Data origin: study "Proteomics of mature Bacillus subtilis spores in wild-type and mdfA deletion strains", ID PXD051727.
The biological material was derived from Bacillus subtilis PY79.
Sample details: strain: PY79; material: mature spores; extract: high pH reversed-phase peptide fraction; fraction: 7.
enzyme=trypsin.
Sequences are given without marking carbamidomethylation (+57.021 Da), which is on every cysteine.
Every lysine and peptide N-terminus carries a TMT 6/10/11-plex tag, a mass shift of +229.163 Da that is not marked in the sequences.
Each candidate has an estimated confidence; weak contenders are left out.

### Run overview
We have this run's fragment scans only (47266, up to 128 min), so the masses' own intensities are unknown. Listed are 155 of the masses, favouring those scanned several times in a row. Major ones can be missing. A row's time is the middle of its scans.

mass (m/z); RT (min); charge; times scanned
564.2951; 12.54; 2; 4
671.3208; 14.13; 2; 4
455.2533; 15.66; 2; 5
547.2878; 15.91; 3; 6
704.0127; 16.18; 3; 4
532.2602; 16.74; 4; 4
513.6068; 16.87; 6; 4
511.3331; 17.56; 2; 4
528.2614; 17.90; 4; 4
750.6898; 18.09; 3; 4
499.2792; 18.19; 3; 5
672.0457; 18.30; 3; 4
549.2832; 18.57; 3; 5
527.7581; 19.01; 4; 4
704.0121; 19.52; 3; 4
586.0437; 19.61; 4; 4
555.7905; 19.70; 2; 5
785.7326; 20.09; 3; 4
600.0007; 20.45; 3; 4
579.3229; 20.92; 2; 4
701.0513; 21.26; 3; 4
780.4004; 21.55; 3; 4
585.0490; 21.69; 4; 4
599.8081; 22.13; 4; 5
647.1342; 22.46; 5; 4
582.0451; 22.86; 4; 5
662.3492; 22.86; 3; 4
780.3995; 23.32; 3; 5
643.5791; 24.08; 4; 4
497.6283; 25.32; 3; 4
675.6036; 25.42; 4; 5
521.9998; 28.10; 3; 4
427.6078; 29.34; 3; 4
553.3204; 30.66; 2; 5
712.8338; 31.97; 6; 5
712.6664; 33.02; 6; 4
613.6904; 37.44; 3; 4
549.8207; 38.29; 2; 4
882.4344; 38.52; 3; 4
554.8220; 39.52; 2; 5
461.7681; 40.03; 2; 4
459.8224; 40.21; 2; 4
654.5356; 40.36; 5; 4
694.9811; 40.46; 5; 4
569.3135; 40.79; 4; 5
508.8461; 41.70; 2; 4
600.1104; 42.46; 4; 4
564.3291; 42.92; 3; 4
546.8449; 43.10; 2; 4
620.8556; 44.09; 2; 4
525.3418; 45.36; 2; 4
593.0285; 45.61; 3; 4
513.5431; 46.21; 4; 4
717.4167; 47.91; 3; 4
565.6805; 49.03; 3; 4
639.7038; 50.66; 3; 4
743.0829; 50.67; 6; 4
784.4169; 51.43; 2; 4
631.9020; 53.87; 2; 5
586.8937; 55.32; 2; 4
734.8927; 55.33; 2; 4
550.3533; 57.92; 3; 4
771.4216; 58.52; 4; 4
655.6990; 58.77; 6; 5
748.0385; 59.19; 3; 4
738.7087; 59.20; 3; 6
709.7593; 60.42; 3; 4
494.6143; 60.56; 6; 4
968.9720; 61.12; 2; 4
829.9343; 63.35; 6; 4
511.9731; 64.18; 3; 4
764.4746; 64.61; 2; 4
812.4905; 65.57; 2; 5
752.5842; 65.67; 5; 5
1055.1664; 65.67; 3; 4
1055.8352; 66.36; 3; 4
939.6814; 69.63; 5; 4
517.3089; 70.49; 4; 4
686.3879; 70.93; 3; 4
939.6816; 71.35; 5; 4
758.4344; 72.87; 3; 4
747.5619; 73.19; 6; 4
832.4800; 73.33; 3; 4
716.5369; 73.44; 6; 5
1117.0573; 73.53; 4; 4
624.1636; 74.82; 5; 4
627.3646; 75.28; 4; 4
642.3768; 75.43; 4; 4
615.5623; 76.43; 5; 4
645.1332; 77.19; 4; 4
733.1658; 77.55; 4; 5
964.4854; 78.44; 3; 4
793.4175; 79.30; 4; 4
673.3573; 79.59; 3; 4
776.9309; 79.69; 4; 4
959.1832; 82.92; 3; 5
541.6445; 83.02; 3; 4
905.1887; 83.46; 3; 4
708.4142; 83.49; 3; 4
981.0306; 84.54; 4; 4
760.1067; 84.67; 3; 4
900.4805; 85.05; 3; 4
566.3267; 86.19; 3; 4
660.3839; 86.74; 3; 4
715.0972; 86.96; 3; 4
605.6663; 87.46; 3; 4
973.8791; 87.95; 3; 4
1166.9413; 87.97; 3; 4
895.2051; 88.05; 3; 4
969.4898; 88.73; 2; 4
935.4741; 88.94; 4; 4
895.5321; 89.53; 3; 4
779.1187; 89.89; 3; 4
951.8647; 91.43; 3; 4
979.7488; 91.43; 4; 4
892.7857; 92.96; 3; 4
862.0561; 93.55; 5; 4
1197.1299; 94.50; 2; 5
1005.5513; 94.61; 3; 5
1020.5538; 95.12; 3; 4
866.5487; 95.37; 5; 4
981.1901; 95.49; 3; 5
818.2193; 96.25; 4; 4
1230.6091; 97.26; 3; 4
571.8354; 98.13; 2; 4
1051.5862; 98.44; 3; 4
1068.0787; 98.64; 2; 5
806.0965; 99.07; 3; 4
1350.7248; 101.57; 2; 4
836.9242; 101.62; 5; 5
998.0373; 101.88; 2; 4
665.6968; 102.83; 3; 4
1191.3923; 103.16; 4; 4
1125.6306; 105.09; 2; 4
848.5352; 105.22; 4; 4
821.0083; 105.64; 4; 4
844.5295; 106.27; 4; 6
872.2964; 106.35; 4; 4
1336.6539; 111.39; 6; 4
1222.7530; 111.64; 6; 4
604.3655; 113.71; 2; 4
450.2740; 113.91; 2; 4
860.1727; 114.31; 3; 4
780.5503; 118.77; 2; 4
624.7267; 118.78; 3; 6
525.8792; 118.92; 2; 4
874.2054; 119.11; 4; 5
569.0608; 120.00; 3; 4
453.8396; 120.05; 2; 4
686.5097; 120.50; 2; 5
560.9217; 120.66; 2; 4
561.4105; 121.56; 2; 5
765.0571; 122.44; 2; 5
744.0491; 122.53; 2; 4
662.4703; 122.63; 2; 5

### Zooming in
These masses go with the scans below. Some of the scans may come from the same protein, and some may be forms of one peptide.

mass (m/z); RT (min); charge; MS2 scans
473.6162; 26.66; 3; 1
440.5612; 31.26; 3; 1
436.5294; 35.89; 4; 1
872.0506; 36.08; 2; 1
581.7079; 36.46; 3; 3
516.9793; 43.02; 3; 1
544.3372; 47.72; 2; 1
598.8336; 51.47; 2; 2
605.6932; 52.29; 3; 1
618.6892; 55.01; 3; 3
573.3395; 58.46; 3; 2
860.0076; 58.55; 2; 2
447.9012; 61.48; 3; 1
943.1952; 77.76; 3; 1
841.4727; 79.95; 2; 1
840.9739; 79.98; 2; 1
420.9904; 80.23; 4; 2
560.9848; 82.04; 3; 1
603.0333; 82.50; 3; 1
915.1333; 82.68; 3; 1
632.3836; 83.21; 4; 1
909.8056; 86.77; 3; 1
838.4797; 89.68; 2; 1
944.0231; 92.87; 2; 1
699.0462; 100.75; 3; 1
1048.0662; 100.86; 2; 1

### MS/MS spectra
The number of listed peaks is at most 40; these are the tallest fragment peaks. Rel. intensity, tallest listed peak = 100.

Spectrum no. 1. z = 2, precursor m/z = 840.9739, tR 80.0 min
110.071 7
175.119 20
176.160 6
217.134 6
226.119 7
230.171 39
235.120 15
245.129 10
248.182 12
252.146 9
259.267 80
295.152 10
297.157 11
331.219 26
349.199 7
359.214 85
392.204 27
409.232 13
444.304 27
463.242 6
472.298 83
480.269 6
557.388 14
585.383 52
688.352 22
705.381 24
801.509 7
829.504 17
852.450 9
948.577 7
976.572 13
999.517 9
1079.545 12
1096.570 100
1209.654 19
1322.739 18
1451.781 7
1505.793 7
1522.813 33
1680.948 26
What it could be:
  ELLPFFPQAPHR (near certain, 99%)
From: Spore coat protein F (cotF, P23261)
Labelled peaks:
* 110.071 = immonium H
* 175.119 = y1
* 217.134 = int PF-CO
* 226.119 = int PQ
* 230.171 = tag ion
* 235.120 = int PH
* 245.129 = int PF
* 295.152 = y2-NH3
* 297.157 = int PQA
* 331.219 = a1
* 359.214 = b1
* 392.204 = y3-NH3
* 409.232 = y3
* 444.304 = a2
* 463.242 = y4-NH3
* 472.298 = b2
* 480.269 = y4
* 557.388 = a3
* 585.383 = b3
* 688.352 = y6-NH3
* 705.381 = y6
* 801.509 = a5
* 829.504 = b5
* 852.450 = y7
* 948.577 = a6
* 976.572 = b6
* 999.517 = y8
* 1079.545 = y9-NH3
* 1096.570 = y9
* 1209.654 = y10
* 1322.739 = y11
* 1680.948 = precursor

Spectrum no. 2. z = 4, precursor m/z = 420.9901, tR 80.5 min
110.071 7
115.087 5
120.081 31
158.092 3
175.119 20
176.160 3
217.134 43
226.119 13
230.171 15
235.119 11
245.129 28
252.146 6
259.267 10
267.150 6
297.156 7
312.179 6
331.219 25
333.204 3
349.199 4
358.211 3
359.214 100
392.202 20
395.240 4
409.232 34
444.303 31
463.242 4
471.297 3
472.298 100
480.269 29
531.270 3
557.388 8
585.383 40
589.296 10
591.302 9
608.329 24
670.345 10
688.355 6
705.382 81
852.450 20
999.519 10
Same neutral mass as scan 1, in a different charge state. Shared peaks include scan 1's b2, b3, y1, y3, y4, y6, y7 and y8.
What it could be:
  ELLPFFPQAPHR (near certain, 99%)
From: Spore coat protein F (cotF, P23261)
Labelled peaks:
* 110.071 = immonium H
* 120.081 = immonium F
* 158.092 = y1-NH3
* 175.119 = y1
* 217.134 = int PF-CO
* 226.119 = int PQ
* 230.171 = tag ion
* 235.119 = int PH
* 245.129 = int PF
* 297.156 = int PQA
* 312.179 = y2
* 331.219 = a1
* 358.211 = int LPF
* 359.214 = b1
* 392.202 = y3-NH3
* 409.232 = y3
* 444.303 = a2
* 463.242 = y4-NH3
* 471.297 = int LLPF
* 472.298 = b2
* 480.269 = y4
* 531.270 = int PQAPH
* 557.388 = a3
* 585.383 = b3
* 591.302 = y5-NH3
* 608.329 = y5
* 688.355 = y6-NH3
* 705.382 = y6
* 852.450 = y7
* 999.519 = y8

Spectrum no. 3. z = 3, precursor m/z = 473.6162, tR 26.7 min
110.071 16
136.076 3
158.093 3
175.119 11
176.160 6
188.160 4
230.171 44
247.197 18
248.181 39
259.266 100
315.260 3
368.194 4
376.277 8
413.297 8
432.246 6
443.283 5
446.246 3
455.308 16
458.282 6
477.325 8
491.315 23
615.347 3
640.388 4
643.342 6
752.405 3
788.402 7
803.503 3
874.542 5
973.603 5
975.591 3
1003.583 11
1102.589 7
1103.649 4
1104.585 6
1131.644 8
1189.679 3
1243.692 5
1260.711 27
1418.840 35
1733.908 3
What it could be:
  TDKAEQLR (very likely, 90%)
From: S-adenosylmethionine synthase (metK, P54419)
Labelled peaks:
* 158.093 = y1-NH3
* 175.119 = y1
* 230.171 = tag ion
* 446.246 = b2
* 803.503 = b3
* 874.542 = b4
* 973.603 = y6
* 975.591 = a5
* 1003.583 = b5
* 1103.649 = a6
* 1131.644 = b6
* 1418.840 = precursor

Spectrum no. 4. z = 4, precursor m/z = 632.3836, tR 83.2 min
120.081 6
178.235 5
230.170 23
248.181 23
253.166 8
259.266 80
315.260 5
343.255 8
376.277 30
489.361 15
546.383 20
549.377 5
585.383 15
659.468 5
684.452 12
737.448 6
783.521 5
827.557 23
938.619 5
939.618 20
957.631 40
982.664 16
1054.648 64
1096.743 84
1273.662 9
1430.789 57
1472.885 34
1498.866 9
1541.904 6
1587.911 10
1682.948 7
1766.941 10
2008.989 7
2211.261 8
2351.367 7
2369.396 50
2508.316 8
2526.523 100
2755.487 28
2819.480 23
What it could be:
  LIEVVRN(deam)NFDLRPAGIIK (likely, 80%)
  LIEVVRNN(deam)FDLRPAGIIK (long shot, 15%)
Too few site-determining ions to place the modification firmly.
From: S-adenosylmethionine synthase (metK, P54419)
Labelled peaks for the leading candidate:
* 120.081 = immonium F
* 230.170 = tag ion
* 315.260 = a1
* 343.255 = b1
* 376.277 = y1
* 489.361 = y2
* 585.383 = b3
* 659.468 = y4
* 684.452 = b4
* 783.521 = b5
* 827.557 = y6
* 939.618 = b6
* 1054.648 = b7
* 1096.743 = y8
* 1430.789 = b10
* 1472.885 = y11
* 1587.911 = y12
* 1682.948 = b12-NH3
* 2526.523 = precursor

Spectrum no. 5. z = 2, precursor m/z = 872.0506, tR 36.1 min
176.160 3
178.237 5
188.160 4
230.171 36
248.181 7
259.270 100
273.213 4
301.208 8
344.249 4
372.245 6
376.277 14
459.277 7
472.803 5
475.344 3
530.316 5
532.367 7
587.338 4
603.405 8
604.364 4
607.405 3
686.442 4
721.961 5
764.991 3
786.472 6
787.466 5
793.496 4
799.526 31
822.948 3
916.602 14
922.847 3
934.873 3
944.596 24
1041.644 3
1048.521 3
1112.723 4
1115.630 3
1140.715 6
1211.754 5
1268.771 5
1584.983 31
What it could be:
  AASAGKPVAGVK (very likely, 90%)
From: Putative acyl--CoA ligase YdaB (ydaB, P96575)
Labelled peaks:
* 230.171 = tag ion
* 273.213 = a1
* 301.208 = b1
* 344.249 = a2
* 372.245 = b2
* 376.277 = y1
* 459.277 = b3
* 472.803 = b6++
* 475.344 = y2
* 530.316 = b4
* 532.367 = y3
* 587.338 = b5
* 603.405 = y4
* 607.405 = y8++
* 686.442 = y10++
* 721.961 = y11++
* 799.526 = y6
* 916.602 = a6
* 944.596 = b6
* 1041.644 = b7
* 1112.723 = a8
* 1140.715 = b8
* 1211.754 = b9
* 1268.771 = b10

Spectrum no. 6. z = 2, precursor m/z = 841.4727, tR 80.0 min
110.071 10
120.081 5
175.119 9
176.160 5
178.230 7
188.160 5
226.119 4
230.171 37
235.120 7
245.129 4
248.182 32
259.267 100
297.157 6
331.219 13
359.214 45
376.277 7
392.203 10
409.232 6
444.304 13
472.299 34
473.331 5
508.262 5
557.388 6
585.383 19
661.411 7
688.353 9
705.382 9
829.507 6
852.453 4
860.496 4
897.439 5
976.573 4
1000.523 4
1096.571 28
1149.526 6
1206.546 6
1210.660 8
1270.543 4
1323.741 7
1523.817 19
What it could be:
  ELLPFFPQAPHR as its M+1 isotope (near certain, 99%)
From: Spore coat protein F (cotF, P23261)
Labelled peaks:
* 110.071 = immonium H
* 120.081 = immonium F
* 175.119 = y1
* 226.119 = int PQ
* 230.171 = tag ion
* 235.120 = int PH
* 245.129 = int PF
* 297.157 = int PQA
* 331.219 = a1
* 359.214 = b1
* 392.203 = y3-NH3
* 409.232 = y3
* 444.304 = a2
* 472.299 = b2
* 557.388 = a3
* 585.383 = b3
* 688.353 = y6-NH3
* 705.382 = y6
* 829.507 = b5
* 852.453 = y7
* 976.573 = b6
* 1096.571 = y9

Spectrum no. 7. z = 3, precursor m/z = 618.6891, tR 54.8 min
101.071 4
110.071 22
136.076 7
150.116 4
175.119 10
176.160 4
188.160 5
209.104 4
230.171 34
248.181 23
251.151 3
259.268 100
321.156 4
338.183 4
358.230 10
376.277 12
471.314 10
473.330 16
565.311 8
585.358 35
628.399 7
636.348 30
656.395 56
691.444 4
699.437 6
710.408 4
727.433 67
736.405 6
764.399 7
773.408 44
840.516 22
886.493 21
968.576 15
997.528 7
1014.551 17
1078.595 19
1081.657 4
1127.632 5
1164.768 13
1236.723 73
What it could be:
  QLNAAIQLHAQVYR (near certain, 99%)
From: Spore coat protein F (cotF, P23261)
Labelled peaks:
* 101.071 = immonium Q
* 110.071 = immonium H
* 136.076 = immonium Y
* 175.119 = y1
* 209.104 = int HA
* 230.171 = tag ion
* 251.151 = int LH
* 321.156 = y2-NH3
* 338.183 = y2
* 358.230 = b1
* 471.314 = b2
* 565.311 = y4
* 585.358 = b3
* 628.399 = a4
* 636.348 = y5
* 656.395 = b4
* 699.437 = a5
* 710.408 = b5-NH3
* 727.433 = b5
* 773.408 = y6
* 840.516 = b6
* 886.493 = y7
* 968.576 = b7
* 997.528 = y8-NH3
* 1014.551 = y8
* 1081.657 = b8
* 1127.632 = y9

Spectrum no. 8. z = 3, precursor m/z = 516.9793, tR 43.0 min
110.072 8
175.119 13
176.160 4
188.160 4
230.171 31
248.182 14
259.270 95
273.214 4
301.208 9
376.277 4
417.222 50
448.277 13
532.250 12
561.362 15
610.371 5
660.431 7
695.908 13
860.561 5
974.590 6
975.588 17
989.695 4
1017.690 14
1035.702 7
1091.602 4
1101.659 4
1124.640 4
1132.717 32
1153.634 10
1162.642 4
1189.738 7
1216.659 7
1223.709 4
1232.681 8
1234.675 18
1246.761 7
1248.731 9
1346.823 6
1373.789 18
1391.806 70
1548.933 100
What it could be:
  AFIVKN(deam)GGQR (near certain, 99%)
From: Putative acyl--CoA ligase YdaB (ydaB, P96575)
Labelled peaks:
* 175.119 = y1
* 230.171 = tag ion
* 273.214 = a1
* 301.208 = b1
* 417.222 = y4
* 448.277 = b2
* 532.250 = y5
* 561.362 = b3
* 660.431 = b4
* 989.695 = a5
* 1017.690 = b5
* 1101.659 = y8
* 1132.717 = b6
* 1189.738 = b7
* 1246.761 = b8
* 1248.731 = y9
* 1548.933 = precursor

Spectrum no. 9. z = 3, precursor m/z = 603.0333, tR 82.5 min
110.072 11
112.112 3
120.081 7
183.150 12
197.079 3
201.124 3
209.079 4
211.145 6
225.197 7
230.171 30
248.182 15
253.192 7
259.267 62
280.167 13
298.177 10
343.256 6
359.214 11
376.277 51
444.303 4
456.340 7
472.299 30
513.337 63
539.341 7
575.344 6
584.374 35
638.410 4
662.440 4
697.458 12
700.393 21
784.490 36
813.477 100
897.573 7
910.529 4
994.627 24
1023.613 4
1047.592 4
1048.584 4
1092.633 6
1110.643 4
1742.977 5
What it could be:
  ELMPLPISLAHK (near certain, 99%)
From: S-adenosylmethionine synthase (metK, P54419)
Labelled peaks:
* 110.072 = immonium H
* 183.150 = int PL-CO
* 201.124 = int IS
* 211.145 = int PL
* 230.171 = tag ion
* 280.167 = int PIS-H2O
* 298.177 = int PIS
* 359.214 = b1
* 376.277 = y1
* 444.303 = a2
* 472.299 = b2
* 513.337 = y2
* 575.344 = a3
* 584.374 = y3
* 697.458 = y4
* 700.393 = b4
* 784.490 = y5
* 813.477 = b5
* 897.573 = y6
* 910.529 = b6
* 994.627 = y7
* 1023.613 = b7
* 1092.633 = b8-H2O
* 1110.643 = b8

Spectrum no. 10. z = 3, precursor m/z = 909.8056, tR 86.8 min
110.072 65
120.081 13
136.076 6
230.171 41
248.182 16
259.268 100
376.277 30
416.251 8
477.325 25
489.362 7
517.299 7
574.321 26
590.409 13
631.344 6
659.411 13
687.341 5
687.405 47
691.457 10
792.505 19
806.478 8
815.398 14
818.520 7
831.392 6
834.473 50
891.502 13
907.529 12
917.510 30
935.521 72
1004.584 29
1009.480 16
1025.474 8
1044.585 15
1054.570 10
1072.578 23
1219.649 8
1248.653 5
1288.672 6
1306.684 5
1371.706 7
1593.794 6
What it could be:
  WTGIFTHFSTADEPDTTLTK as its M+1 isotope (very likely, 90%)
Labelled peaks:
* 110.072 = immonium H
* 120.081 = immonium F
* 230.171 = tag ion
* 376.277 = y1
* 416.251 = b1
* 477.325 = y2
* 517.299 = b2
* 574.321 = b3
* 590.409 = y3
* 659.411 = a4
* 687.405 = b4
* 691.457 = y4
* 792.505 = y5
* 806.478 = a5
* 834.473 = b5
* 907.529 = y6
* 917.510 = b6-H2O
* 935.521 = b6
* 1004.584 = y7
* 1009.480 = b16-H2O++
* 1044.585 = a7
* 1054.570 = b7-H2O
* 1072.578 = b7
* 1219.649 = b8
* 1248.653 = y9
* 1288.672 = b9-H2O
* 1306.684 = b9
* 1593.794 = b12

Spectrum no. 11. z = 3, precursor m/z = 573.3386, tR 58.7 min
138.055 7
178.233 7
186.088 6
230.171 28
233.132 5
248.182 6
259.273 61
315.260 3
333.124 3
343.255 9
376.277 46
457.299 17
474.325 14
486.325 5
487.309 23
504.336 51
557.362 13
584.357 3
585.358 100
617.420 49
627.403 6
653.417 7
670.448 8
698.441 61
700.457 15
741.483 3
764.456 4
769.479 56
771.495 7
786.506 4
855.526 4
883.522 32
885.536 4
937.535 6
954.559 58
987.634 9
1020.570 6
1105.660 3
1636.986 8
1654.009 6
What it could be:
  INQLANAM(ox)LQK (near certain, 99%)
From: Putative acyl--CoA ligase YdaB (ydaB, P96575)
Labelled peaks:
* 186.088 = int AN
* 230.171 = tag ion
* 315.260 = a1
* 333.124 = int NAM(ox)
* 343.255 = b1
* 376.277 = y1
* 457.299 = b2
* 486.325 = y2-H2O
* 487.309 = y2-NH3
* 504.336 = y2
* 557.362 = a3
* 585.358 = b3
* 617.420 = y3
* 670.448 = a4
* 698.441 = b4
* 700.457 = y4-CH4SO
* 741.483 = a5
* 764.456 = y4
* 769.479 = b5
* 771.495 = y5-CH4SO
* 855.526 = a6
* 883.522 = b6
* 885.536 = y6-CH4SO
* 937.535 = b7-NH3
* 954.559 = b7
* 1020.570 = y7

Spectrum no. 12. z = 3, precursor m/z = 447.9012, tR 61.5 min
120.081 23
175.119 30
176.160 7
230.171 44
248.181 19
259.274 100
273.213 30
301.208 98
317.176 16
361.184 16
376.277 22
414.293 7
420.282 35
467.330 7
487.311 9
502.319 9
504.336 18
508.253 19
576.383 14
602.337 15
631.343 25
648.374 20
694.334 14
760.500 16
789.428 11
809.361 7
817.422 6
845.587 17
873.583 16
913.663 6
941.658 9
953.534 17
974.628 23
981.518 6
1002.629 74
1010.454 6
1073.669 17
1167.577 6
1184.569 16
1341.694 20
What it could be:
  FRDWFADR (near certain, 99%)
From: Lactate utilization protein B (lutB, O07021)
Labelled peaks:
* 120.081 = immonium F
* 175.119 = y1
* 230.171 = tag ion
* 361.184 = y3
* 508.253 = y4
* 631.343 = b3-NH3
* 648.374 = b3
* 694.334 = y5
* 809.361 = y6
* 817.422 = b4-NH3
* 981.518 = b5
* 1167.577 = b7
* 1341.694 = precursor

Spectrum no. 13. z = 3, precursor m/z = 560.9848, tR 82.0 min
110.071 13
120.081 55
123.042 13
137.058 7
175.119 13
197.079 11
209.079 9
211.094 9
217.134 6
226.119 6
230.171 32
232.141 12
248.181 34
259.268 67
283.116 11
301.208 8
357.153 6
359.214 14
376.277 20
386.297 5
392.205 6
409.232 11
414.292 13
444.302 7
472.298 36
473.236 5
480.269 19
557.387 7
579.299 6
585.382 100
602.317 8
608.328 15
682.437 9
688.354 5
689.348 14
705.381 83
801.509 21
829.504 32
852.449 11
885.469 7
The same neutral mass as scan 1, at another charge, but 2 min later. Shared peaks include scan 1's b2, b3, b5, y1, y3, y4, y6 and y7.
What it could be:
  ELLPFFPQAPHR (near certain, 99%)
From: Spore coat protein F (cotF, P23261)
Labelled peaks:
* 110.071 = immonium H
* 120.081 = immonium F
* 175.119 = y1
* 226.119 = int PQ
* 230.171 = tag ion
* 359.214 = b1
* 392.205 = y3-NH3
* 409.232 = y3
* 444.302 = a2
* 472.298 = b2
* 480.269 = y4
* 557.387 = a3
* 585.382 = b3
* 608.328 = y5
* 682.437 = b4
* 688.354 = y6-NH3
* 705.381 = y6
* 801.509 = a5
* 829.504 = b5
* 852.449 = y7

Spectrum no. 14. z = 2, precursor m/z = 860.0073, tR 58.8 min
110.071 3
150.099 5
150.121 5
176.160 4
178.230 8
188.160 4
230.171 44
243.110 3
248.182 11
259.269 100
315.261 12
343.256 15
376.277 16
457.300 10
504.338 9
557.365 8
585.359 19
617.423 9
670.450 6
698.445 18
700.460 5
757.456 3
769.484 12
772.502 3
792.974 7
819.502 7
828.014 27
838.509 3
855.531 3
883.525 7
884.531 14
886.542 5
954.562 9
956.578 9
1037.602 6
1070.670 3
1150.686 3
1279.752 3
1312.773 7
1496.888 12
What it could be:
  INQLANAM(ox)LQK as its M+1 isotope (near certain, 99%)
From: Putative acyl--CoA ligase YdaB (ydaB, P96575)
Labelled peaks:
* 230.171 = tag ion
* 315.261 = a1
* 343.256 = b1
* 376.277 = y1
* 457.300 = b2
* 504.338 = y2
* 557.365 = a3
* 585.359 = b3
* 617.423 = y3
* 670.450 = a4
* 698.445 = b4
* 700.460 = y4-CH4SO
* 769.484 = b5
* 855.531 = a6
* 883.525 = b6
* 884.531 = b6 isotope
* 954.562 = b7
* 956.578 = y7-CH4SO
* 1037.602 = b8-CH4SO
* 1150.686 = b9-CH4SO

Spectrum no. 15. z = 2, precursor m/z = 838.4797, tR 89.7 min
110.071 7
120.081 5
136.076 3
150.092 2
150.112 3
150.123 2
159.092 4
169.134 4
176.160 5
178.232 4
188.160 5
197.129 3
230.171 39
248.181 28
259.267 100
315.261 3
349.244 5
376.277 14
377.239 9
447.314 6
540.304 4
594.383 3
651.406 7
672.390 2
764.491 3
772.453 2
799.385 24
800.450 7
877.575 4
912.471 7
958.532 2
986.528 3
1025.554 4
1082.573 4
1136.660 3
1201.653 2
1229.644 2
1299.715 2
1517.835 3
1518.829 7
What it could be:
  FYSGDLLGFAK (near certain, 99%)
From: Spore coat protein F (cotF, P23261)
Labelled peaks:
* 120.081 = immonium F
* 136.076 = immonium Y
* 230.171 = tag ion
* 349.244 = a1
* 376.277 = y1
* 377.239 = b1
* 447.314 = y2
* 540.304 = b2
* 594.383 = y3
* 651.406 = y4
* 764.491 = y5
* 799.385 = b5
* 877.575 = y6
* 912.471 = b6
* 1025.554 = b7
* 1082.573 = b8
* 1136.660 = y9
* 1201.653 = a9
* 1229.644 = b9
* 1299.715 = y10

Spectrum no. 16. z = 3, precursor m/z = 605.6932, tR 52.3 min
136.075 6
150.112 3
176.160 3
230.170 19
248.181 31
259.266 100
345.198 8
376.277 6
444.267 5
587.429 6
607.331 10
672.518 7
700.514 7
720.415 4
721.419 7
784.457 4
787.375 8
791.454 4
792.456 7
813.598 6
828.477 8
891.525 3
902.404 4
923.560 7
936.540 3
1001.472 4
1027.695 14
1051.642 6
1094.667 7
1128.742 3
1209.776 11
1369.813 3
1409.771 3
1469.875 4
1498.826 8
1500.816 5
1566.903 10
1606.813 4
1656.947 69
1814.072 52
What it could be:
  KIIVDTYGGYAR as its M+1 isotope (very likely, 90%)
From: S-adenosylmethionine synthase (metK, P54419)
Labelled peaks:
* 136.075 = immonium Y
* 230.170 = tag ion
* 587.429 = b1
* 672.518 = a2
* 700.514 = b2
* 787.375 = y7
* 813.598 = b3
* 902.404 = y8
* 1001.472 = y9
* 1027.695 = b5
* 1128.742 = b6
* 1814.072 = precursor

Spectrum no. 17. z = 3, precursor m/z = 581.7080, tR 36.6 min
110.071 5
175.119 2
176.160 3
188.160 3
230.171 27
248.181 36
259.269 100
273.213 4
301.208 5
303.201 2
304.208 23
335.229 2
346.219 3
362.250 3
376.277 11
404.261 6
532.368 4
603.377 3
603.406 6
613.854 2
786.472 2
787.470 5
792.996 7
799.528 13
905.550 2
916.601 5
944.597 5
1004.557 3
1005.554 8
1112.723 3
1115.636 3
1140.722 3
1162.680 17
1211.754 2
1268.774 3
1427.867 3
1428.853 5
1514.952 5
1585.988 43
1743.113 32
Same neutral mass as scan 5, in a different charge state and at about the same time. Recurring here: that scan's b6, b8, b9, b10, y1, y3, y4 and y6.
What it could be:
  AASAGKPVAGVK (very likely, 90%)
From: Putative acyl--CoA ligase YdaB (ydaB, P96575)
Labelled peaks:
* 230.171 = tag ion
* 273.213 = a1
* 301.208 = b1
* 376.277 = y1
* 532.368 = y3
* 603.406 = y4
* 799.528 = y6
* 916.601 = a6
* 944.597 = b6
* 1112.723 = a8
* 1140.722 = b8
* 1211.754 = b9
* 1268.774 = b10
* 1743.113 = precursor

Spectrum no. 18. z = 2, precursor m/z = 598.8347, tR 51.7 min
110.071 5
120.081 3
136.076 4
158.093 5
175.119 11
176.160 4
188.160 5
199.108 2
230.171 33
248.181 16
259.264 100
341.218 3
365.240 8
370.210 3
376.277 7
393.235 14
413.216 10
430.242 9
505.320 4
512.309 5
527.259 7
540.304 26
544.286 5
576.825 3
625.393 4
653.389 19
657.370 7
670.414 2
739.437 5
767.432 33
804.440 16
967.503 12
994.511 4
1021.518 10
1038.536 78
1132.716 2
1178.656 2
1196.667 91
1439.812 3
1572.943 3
What it could be:
  YFINPTGR (near certain, 99%)
From: S-adenosylmethionine synthase (metK, P54419)
Labelled peaks:
* 120.081 = immonium F
* 136.076 = immonium Y
* 158.093 = y1-NH3
* 175.119 = y1
* 230.171 = tag ion
* 365.240 = a1
* 393.235 = b1
* 413.216 = y4-NH3
* 430.242 = y4
* 512.309 = a2
* 527.259 = y5-NH3
* 540.304 = b2
* 544.286 = y5
* 625.393 = a3
* 653.389 = b3
* 657.370 = y6
* 739.437 = a4
* 767.432 = b4
* 804.440 = y7
* 1196.667 = precursor

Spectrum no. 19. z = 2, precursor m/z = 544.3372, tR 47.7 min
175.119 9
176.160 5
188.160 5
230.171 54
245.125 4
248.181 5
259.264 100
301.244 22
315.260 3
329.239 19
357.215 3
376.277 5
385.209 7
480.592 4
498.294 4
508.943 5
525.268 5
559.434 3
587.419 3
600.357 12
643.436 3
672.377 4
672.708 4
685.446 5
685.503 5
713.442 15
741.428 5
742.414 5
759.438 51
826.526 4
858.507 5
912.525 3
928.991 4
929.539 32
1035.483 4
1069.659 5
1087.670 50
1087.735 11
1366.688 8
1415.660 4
What it could be:
  VPSSLISR (near certain, 99%)
From: Putative acyl--CoA ligase YdaB (ydaB, P96575)
Labelled peaks:
* 175.119 = y1
* 230.171 = tag ion
* 245.125 = y2-NH3
* 301.244 = a1
* 329.239 = b1
* 385.209 = int PSSL
* 498.294 = int PSSLI
* 600.357 = b4
* 685.446 = a5
* 713.442 = b5
* 741.428 = y7-H2O
* 742.414 = y7-NH3
* 759.438 = y7
* 826.526 = b6
* 1087.670 = precursor

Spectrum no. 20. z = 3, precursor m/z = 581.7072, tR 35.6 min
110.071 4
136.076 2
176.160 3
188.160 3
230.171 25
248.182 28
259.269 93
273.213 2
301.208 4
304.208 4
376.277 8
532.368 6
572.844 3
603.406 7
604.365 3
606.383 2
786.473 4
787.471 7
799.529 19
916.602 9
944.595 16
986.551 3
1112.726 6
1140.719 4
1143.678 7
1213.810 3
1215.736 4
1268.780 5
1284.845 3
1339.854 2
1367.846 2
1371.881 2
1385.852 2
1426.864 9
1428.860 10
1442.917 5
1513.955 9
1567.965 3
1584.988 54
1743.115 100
Same precursor as scan 17. Shared peaks include scan 17's b1, b6, b8, b10, y1, y3, y4 and y6.
What it could be:
  AASAGKPVAGVK (near certain, 99%)
From: Putative acyl--CoA ligase YdaB (ydaB, P96575)
Labelled peaks:
* 230.171 = tag ion
* 273.213 = a1
* 301.208 = b1
* 376.277 = y1
* 532.368 = y3
* 603.406 = y4
* 606.383 = b9++
* 799.529 = y6
* 916.602 = a6
* 944.595 = b6
* 1112.726 = a8
* 1140.719 = b8
* 1213.810 = y8
* 1268.780 = b10
* 1284.845 = y9
* 1339.854 = a11
* 1367.846 = b11
* 1371.881 = y10
* 1442.917 = y11
* 1743.115 = precursor

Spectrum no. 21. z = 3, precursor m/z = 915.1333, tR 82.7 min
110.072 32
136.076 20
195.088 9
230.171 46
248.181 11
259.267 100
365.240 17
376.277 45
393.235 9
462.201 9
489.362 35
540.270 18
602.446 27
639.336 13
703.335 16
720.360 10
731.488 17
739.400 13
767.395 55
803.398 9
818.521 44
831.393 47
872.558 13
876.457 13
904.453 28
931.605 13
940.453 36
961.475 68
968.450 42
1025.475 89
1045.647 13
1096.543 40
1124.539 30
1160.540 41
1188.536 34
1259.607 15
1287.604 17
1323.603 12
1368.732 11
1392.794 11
What it could be:
  YM(ox)YQHGYYPSYNLSELLK (near certain, 99%)
From: Spore coat protein F (cotF, P23261)
Labelled peaks:
* 110.072 = immonium H
* 136.076 = immonium Y
* 195.088 = int HG
* 230.171 = tag ion
* 365.240 = a1
* 376.277 = y1
* 393.235 = b1
* 462.201 = int PSYN
* 489.362 = y2
* 540.270 = b2
* 602.446 = y3
* 639.336 = b3-CH4SO
* 703.335 = b3
* 731.488 = y4
* 767.395 = b4-CH4SO
* 803.398 = a4
* 818.521 = y5
* 831.393 = b4
* 904.453 = b5-CH4SO
* 931.605 = y6
* 940.453 = a5
* 961.475 = b6-CH4SO
* 968.450 = b5
* 1025.475 = b6
* 1045.647 = y7
* 1124.539 = b7-CH4SO
* 1160.540 = a7
* 1188.536 = b7
* 1287.604 = b8-CH4SO
* 1392.794 = y10

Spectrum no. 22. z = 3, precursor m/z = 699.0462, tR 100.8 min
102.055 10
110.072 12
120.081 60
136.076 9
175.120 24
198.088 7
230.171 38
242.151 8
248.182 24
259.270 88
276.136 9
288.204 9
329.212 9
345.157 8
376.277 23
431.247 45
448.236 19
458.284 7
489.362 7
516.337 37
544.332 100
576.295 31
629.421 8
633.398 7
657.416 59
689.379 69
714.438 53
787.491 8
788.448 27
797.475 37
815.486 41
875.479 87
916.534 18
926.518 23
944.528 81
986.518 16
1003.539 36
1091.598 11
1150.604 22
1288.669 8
What it could be:
  SNILGTEFQSVLQCIR as its M+1 isotope (near certain, 99%)
From: Lactate utilization protein B (lutB, O07021)
Labelled peaks:
* 102.055 = immonium E
* 120.081 = immonium F
* 175.120 = y1
* 230.171 = tag ion
* 242.151 = int LQ
* 276.136 = int FQ
* 288.204 = y2
* 431.247 = b2
* 448.236 = y3
* 516.337 = a3
* 544.332 = b3
* 576.295 = y4
* 629.421 = a4
* 657.416 = b4
* 689.379 = y5
* 714.438 = b5
* 787.491 = a6
* 788.448 = y6
* 797.475 = b6-H2O
* 815.486 = b6
* 875.479 = y7
* 916.534 = a7
* 926.518 = b7-H2O
* 944.528 = b7
* 986.518 = y8-NH3
* 1003.539 = y8
* 1091.598 = b8
* 1150.604 = y9
* 1288.669 = b10-H2O

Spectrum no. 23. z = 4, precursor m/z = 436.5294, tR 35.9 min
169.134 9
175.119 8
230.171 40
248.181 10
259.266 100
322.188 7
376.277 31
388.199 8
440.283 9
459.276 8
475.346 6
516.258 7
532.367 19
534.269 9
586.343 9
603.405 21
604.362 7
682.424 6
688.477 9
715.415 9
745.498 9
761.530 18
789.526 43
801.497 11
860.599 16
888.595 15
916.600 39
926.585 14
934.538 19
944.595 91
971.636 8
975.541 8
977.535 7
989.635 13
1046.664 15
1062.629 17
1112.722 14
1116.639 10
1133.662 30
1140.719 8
The same neutral mass as scan 5, in a different charge state and at about the same time. Recurring here: scan 5's b3, b6, b8, y1, y2, y3 and y4.
What it could be:
  AASAGKPVAGVK (very likely, 90%)
From: Putative acyl--CoA ligase YdaB (ydaB, P96575)
Labelled peaks:
* 230.171 = tag ion
* 376.277 = y1
* 459.276 = b3
* 475.346 = y2
* 532.367 = y3
* 603.405 = y4
* 916.600 = a6
* 926.585 = b6-H2O
* 944.595 = b6
* 1112.722 = a8
* 1140.719 = b8

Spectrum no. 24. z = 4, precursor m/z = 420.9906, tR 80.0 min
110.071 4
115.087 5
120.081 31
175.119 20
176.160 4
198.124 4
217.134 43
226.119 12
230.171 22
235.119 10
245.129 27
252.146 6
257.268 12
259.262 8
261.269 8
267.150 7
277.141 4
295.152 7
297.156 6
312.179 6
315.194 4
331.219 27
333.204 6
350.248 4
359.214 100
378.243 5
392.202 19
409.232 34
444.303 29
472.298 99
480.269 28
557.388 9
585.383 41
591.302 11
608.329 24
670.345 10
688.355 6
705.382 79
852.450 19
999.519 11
Same neutral mass as scan 1, at another charge and at about the same time. Recurring here: that scan's b2, b3, y1, y3, y4, y6, y7 and y8.
What it could be:
  ELLPFFPQAPHR (near certain, 99%)
From: Spore coat protein F (cotF, P23261)
Labelled peaks:
* 110.071 = immonium H
* 120.081 = immonium F
* 175.119 = y1
* 198.124 = int PQ-CO
* 217.134 = int PF-CO
* 226.119 = int PQ
* 230.171 = tag ion
* 235.119 = int PH
* 245.129 = int PF
* 295.152 = y2-NH3
* 297.156 = int PQA
* 312.179 = y2
* 331.219 = a1
* 359.214 = b1
* 392.202 = y3-NH3
* 409.232 = y3
* 444.303 = a2
* 472.298 = b2
* 480.269 = y4
* 557.388 = a3
* 585.383 = b3
* 591.302 = y5-NH3
* 608.329 = y5
* 688.355 = y6-NH3
* 705.382 = y6
* 852.450 = y7
* 999.519 = y8

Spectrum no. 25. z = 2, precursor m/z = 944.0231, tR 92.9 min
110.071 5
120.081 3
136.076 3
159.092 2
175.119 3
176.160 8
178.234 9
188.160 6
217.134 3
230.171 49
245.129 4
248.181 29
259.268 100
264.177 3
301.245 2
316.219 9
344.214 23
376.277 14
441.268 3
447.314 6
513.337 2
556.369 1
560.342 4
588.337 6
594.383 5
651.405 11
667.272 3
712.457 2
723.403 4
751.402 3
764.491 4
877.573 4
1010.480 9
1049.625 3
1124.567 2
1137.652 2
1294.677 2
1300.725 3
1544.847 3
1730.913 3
Relative to scan 15, the neutral mass is about 211.09 Da heavier. The peaks in common include that scan's y1, y2, y3, y4, y5 and y6. Shifted by that mass: scan 15's b1 to 588.337 (b3 here), b2 to 751.402 (b4 here), b5 to 1010.480 (b7 here).
What it could be:
  NPFYSGDLLGFAK (near certain, 99%)
From: Spore coat protein F (cotF, P23261)
Labelled peaks:
* 120.081 = immonium F
* 136.076 = immonium Y
* 230.171 = tag ion
* 316.219 = a1
* 344.214 = b1
* 376.277 = y1
* 441.268 = b2
* 447.314 = y2
* 560.342 = a3
* 588.337 = b3
* 594.383 = y3
* 651.405 = y4
* 667.272 = int PFYSGD
* 723.403 = a4
* 751.402 = b4
* 764.491 = y5
* 877.573 = y6
* 1010.480 = b7
* 1049.625 = y8

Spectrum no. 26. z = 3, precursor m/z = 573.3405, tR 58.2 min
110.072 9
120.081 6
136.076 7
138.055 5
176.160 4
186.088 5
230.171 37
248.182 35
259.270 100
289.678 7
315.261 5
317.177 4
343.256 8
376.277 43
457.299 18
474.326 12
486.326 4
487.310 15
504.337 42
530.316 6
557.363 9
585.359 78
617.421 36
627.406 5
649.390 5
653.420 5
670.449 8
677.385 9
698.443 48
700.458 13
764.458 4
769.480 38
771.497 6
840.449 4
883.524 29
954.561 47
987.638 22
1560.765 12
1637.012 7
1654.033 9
The same precursor as scan 11. The peaks in common include scan 11's b4, b5, b6, b7, y1, y2, y3 and y4.
What it could be:
  INQLANAM(ox)LQK (near certain, 99%)
From: Putative acyl--CoA ligase YdaB (ydaB, P96575)
Labelled peaks:
* 186.088 = int AN
* 230.171 = tag ion
* 315.261 = a1
* 343.256 = b1
* 376.277 = y1
* 457.299 = b2
* 486.326 = y2-H2O
* 487.310 = y2-NH3
* 504.337 = y2
* 557.363 = a3
* 585.359 = b3
* 617.421 = y3
* 670.449 = a4
* 698.443 = b4
* 700.458 = y4-CH4SO
* 764.458 = y4
* 769.480 = b5
* 771.497 = y5-CH4SO
* 883.524 = b6
* 954.561 = b7

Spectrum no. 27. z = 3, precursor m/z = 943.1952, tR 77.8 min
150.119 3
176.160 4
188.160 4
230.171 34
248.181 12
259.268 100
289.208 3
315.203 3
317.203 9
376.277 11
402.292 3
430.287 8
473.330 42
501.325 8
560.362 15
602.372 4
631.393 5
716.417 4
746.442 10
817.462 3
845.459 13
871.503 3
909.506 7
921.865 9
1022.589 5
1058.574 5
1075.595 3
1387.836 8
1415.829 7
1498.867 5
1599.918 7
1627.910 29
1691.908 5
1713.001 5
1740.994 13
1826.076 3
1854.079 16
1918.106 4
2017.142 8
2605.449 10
What it could be: unassigned

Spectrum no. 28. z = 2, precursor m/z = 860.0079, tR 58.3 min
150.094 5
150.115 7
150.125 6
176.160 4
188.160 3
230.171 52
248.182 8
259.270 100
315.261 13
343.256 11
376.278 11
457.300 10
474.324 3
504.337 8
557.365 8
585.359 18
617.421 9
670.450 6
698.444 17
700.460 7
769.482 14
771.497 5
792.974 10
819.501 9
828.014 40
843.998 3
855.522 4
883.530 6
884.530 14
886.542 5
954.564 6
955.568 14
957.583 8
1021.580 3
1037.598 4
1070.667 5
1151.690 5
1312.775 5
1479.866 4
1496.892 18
What it could be:
  INQLANAM(ox)LQK as its M+1 isotope (near certain, 99%)
From: Putative acyl--CoA ligase YdaB (ydaB, P96575)
Labelled peaks:
* 230.171 = tag ion
* 315.261 = a1
* 343.256 = b1
* 376.278 = y1
* 457.300 = b2
* 504.337 = y2
* 557.365 = a3
* 585.359 = b3
* 617.421 = y3
* 670.450 = a4
* 698.444 = b4
* 700.460 = y4-CH4SO
* 769.482 = b5
* 771.497 = y5-CH4SO
* 883.530 = b6
* 884.530 = b6 isotope
* 954.564 = b7
* 955.568 = b7 isotope
* 1037.598 = b8-CH4SO

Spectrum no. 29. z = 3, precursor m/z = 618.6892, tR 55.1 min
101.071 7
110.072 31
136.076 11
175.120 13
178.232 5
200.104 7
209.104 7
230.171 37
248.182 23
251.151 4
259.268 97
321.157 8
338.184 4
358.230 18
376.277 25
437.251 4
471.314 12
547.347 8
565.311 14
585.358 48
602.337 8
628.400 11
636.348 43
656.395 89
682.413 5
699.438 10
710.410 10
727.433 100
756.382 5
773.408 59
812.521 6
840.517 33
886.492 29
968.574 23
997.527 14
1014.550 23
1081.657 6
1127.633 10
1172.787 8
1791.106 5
The same precursor as scan 7 and at about the same time. The peaks in common include that scan's y1, y2, y4, y5, y6, y7, y8 and y9.
What it could be:
  QLNAAIQLHAQVYR (near certain, 99%)
From: Spore coat protein F (cotF, P23261)
Labelled peaks:
* 101.071 = immonium Q
* 110.072 = immonium H
* 136.076 = immonium Y
* 175.120 = y1
* 200.104 = int AQ
* 209.104 = int HA
* 230.171 = tag ion
* 251.151 = int LH
* 321.157 = y2-NH3
* 338.184 = y2
* 358.230 = b1
* 437.251 = y3
* 471.314 = b2
* 565.311 = y4
* 585.358 = b3
* 628.400 = a4
* 636.348 = y5
* 656.395 = b4
* 699.438 = a5
* 710.410 = b5-NH3
* 727.433 = b5
* 756.382 = y6-NH3
* 773.408 = y6
* 812.521 = a6
* 840.517 = b6
* 886.492 = y7
* 968.574 = b7
* 997.527 = y8-NH3
* 1014.550 = y8
* 1081.657 = b8
* 1127.633 = y9

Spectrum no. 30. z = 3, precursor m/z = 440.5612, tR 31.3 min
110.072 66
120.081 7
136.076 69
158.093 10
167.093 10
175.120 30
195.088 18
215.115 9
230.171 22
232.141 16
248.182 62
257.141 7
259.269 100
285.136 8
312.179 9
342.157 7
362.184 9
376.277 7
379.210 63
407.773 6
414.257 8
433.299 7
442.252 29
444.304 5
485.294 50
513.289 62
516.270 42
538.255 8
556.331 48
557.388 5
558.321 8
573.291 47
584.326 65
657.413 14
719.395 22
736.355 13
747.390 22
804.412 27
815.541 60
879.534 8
What it could be:
  Q(-nh3)TAAYGHFGR (likely, 75%)
From: S-adenosylmethionine synthase (metK, P54419), if the peptide is right
Labelled peaks:
* 110.072 = immonium H
* 120.081 = immonium F
* 136.076 = immonium Y
* 158.093 = y1-NH3
* 167.093 = int GH-CO
* 175.120 = y1
* 195.088 = int GH
* 215.115 = y2-NH3
* 230.171 = tag ion
* 232.141 = y2
* 257.141 = int HF-CO
* 285.136 = int HF
* 342.157 = int GHF
* 362.184 = y3-NH3
* 379.210 = y3
* 414.257 = a2
* 442.252 = b2
* 485.294 = a3
* 513.289 = b3
* 516.270 = y4
* 556.331 = a4
* 573.291 = y5
* 584.326 = b4
* 719.395 = a5
* 736.355 = y6
* 747.390 = b5
* 804.412 = b6

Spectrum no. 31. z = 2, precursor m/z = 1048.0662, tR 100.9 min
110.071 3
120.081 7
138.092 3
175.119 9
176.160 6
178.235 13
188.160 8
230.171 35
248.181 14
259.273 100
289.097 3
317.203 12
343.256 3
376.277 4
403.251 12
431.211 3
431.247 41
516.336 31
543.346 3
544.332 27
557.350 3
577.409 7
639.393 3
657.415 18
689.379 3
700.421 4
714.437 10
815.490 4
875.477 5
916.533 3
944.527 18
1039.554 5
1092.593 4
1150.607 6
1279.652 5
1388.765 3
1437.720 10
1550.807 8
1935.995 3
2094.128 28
What it could be:
  SNILGTEFQSVLQCIR as its M+1 isotope (near certain, 99%)
From: Lactate utilization protein B (lutB, O07021)
Labelled peaks:
* 120.081 = immonium F
* 175.119 = y1
* 230.171 = tag ion
* 289.097 = int QC
* 317.203 = b1
* 403.251 = a2
* 431.211 = y3-NH3
* 431.247 = b2
* 516.336 = a3
* 544.332 = b3
* 657.415 = b4
* 689.379 = y5
* 714.437 = b5
* 815.490 = b6
* 875.477 = y7
* 916.533 = a7
* 944.527 = b7
* 1150.607 = y9
* 1279.652 = y10
* 1437.720 = y12
* 1550.807 = y13
* 2094.128 = precursor

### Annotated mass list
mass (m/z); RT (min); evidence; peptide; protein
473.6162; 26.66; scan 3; TDKAEQLR; metK
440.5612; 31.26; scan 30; Q(-nh3)TAAYGHFGR (uncertain); metK, if the peptide is right
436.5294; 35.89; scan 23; AASAGKPVAGVK; ydaB
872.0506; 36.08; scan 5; AASAGKPVAGVK; ydaB
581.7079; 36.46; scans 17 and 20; AASAGKPVAGVK; ydaB
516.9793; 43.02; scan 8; AFIVKN(deam)GGQR; ydaB
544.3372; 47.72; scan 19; VPSSLISR; ydaB
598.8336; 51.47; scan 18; YFINPTGR; metK
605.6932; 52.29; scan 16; KIIVDTYGGYAR as its M+1 isotope; metK
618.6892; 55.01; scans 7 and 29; QLNAAIQLHAQVYR; cotF
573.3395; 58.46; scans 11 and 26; INQLANAM(ox)LQK; ydaB
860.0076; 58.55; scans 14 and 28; INQLANAM(ox)LQK as its M+1 isotope; ydaB
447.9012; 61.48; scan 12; FRDWFADR; lutB
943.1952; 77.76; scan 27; unassigned; -
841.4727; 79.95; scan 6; ELLPFFPQAPHR as its M+1 isotope; cotF
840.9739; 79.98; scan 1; ELLPFFPQAPHR; cotF
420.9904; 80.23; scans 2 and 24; ELLPFFPQAPHR; cotF
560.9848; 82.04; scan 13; ELLPFFPQAPHR; cotF
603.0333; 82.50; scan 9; ELMPLPISLAHK; metK
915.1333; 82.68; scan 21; YM(ox)YQHGYYPSYNLSELLK; cotF
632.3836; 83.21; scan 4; LIEVVRN(deam)NFDLRPAGIIK (site uncertain); metK
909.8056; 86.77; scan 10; WTGIFTHFSTADEPDTTLTK as its M+1 isotope; -
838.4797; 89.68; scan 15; FYSGDLLGFAK; cotF
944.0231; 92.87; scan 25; NPFYSGDLLGFAK; cotF
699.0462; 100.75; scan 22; SNILGTEFQSVLQCIR as its M+1 isotope; lutB
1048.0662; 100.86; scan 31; SNILGTEFQSVLQCIR as its M+1 isotope; lutB

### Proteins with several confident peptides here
- Scans 1, 2, 6, 7, 13, 15, 21, 24, 25 and 29: 5 peptides of Spore coat protein F (cotF, P23261). These scans cover residues 58-69, 79-91 and 116-147 of its 160 residues.
- Scans 3, 4, 9, 16 and 18: 5 peptides of S-adenosylmethionine synthase (metK, P54419). These scans cover residues 146-157, 237-244, 260-271, 340-357 and 387-394 of its 400 residues. Scan 30 may belong here too.
- Scans 5, 8, 11, 14, 17, 19, 20, 23, 26 and 28: 4 peptides of Putative acyl--CoA ligase YdaB (ydaB, P96575). These scans cover residues 37-47, 284-291, 323-334 and 446-455 of its 503 residues.
- Scans 12, 22 and 31: 2 peptides of Lactate utilization protein B (lutB, O07021). These scans cover residues 300-315 and 462-469 of its 479 residues.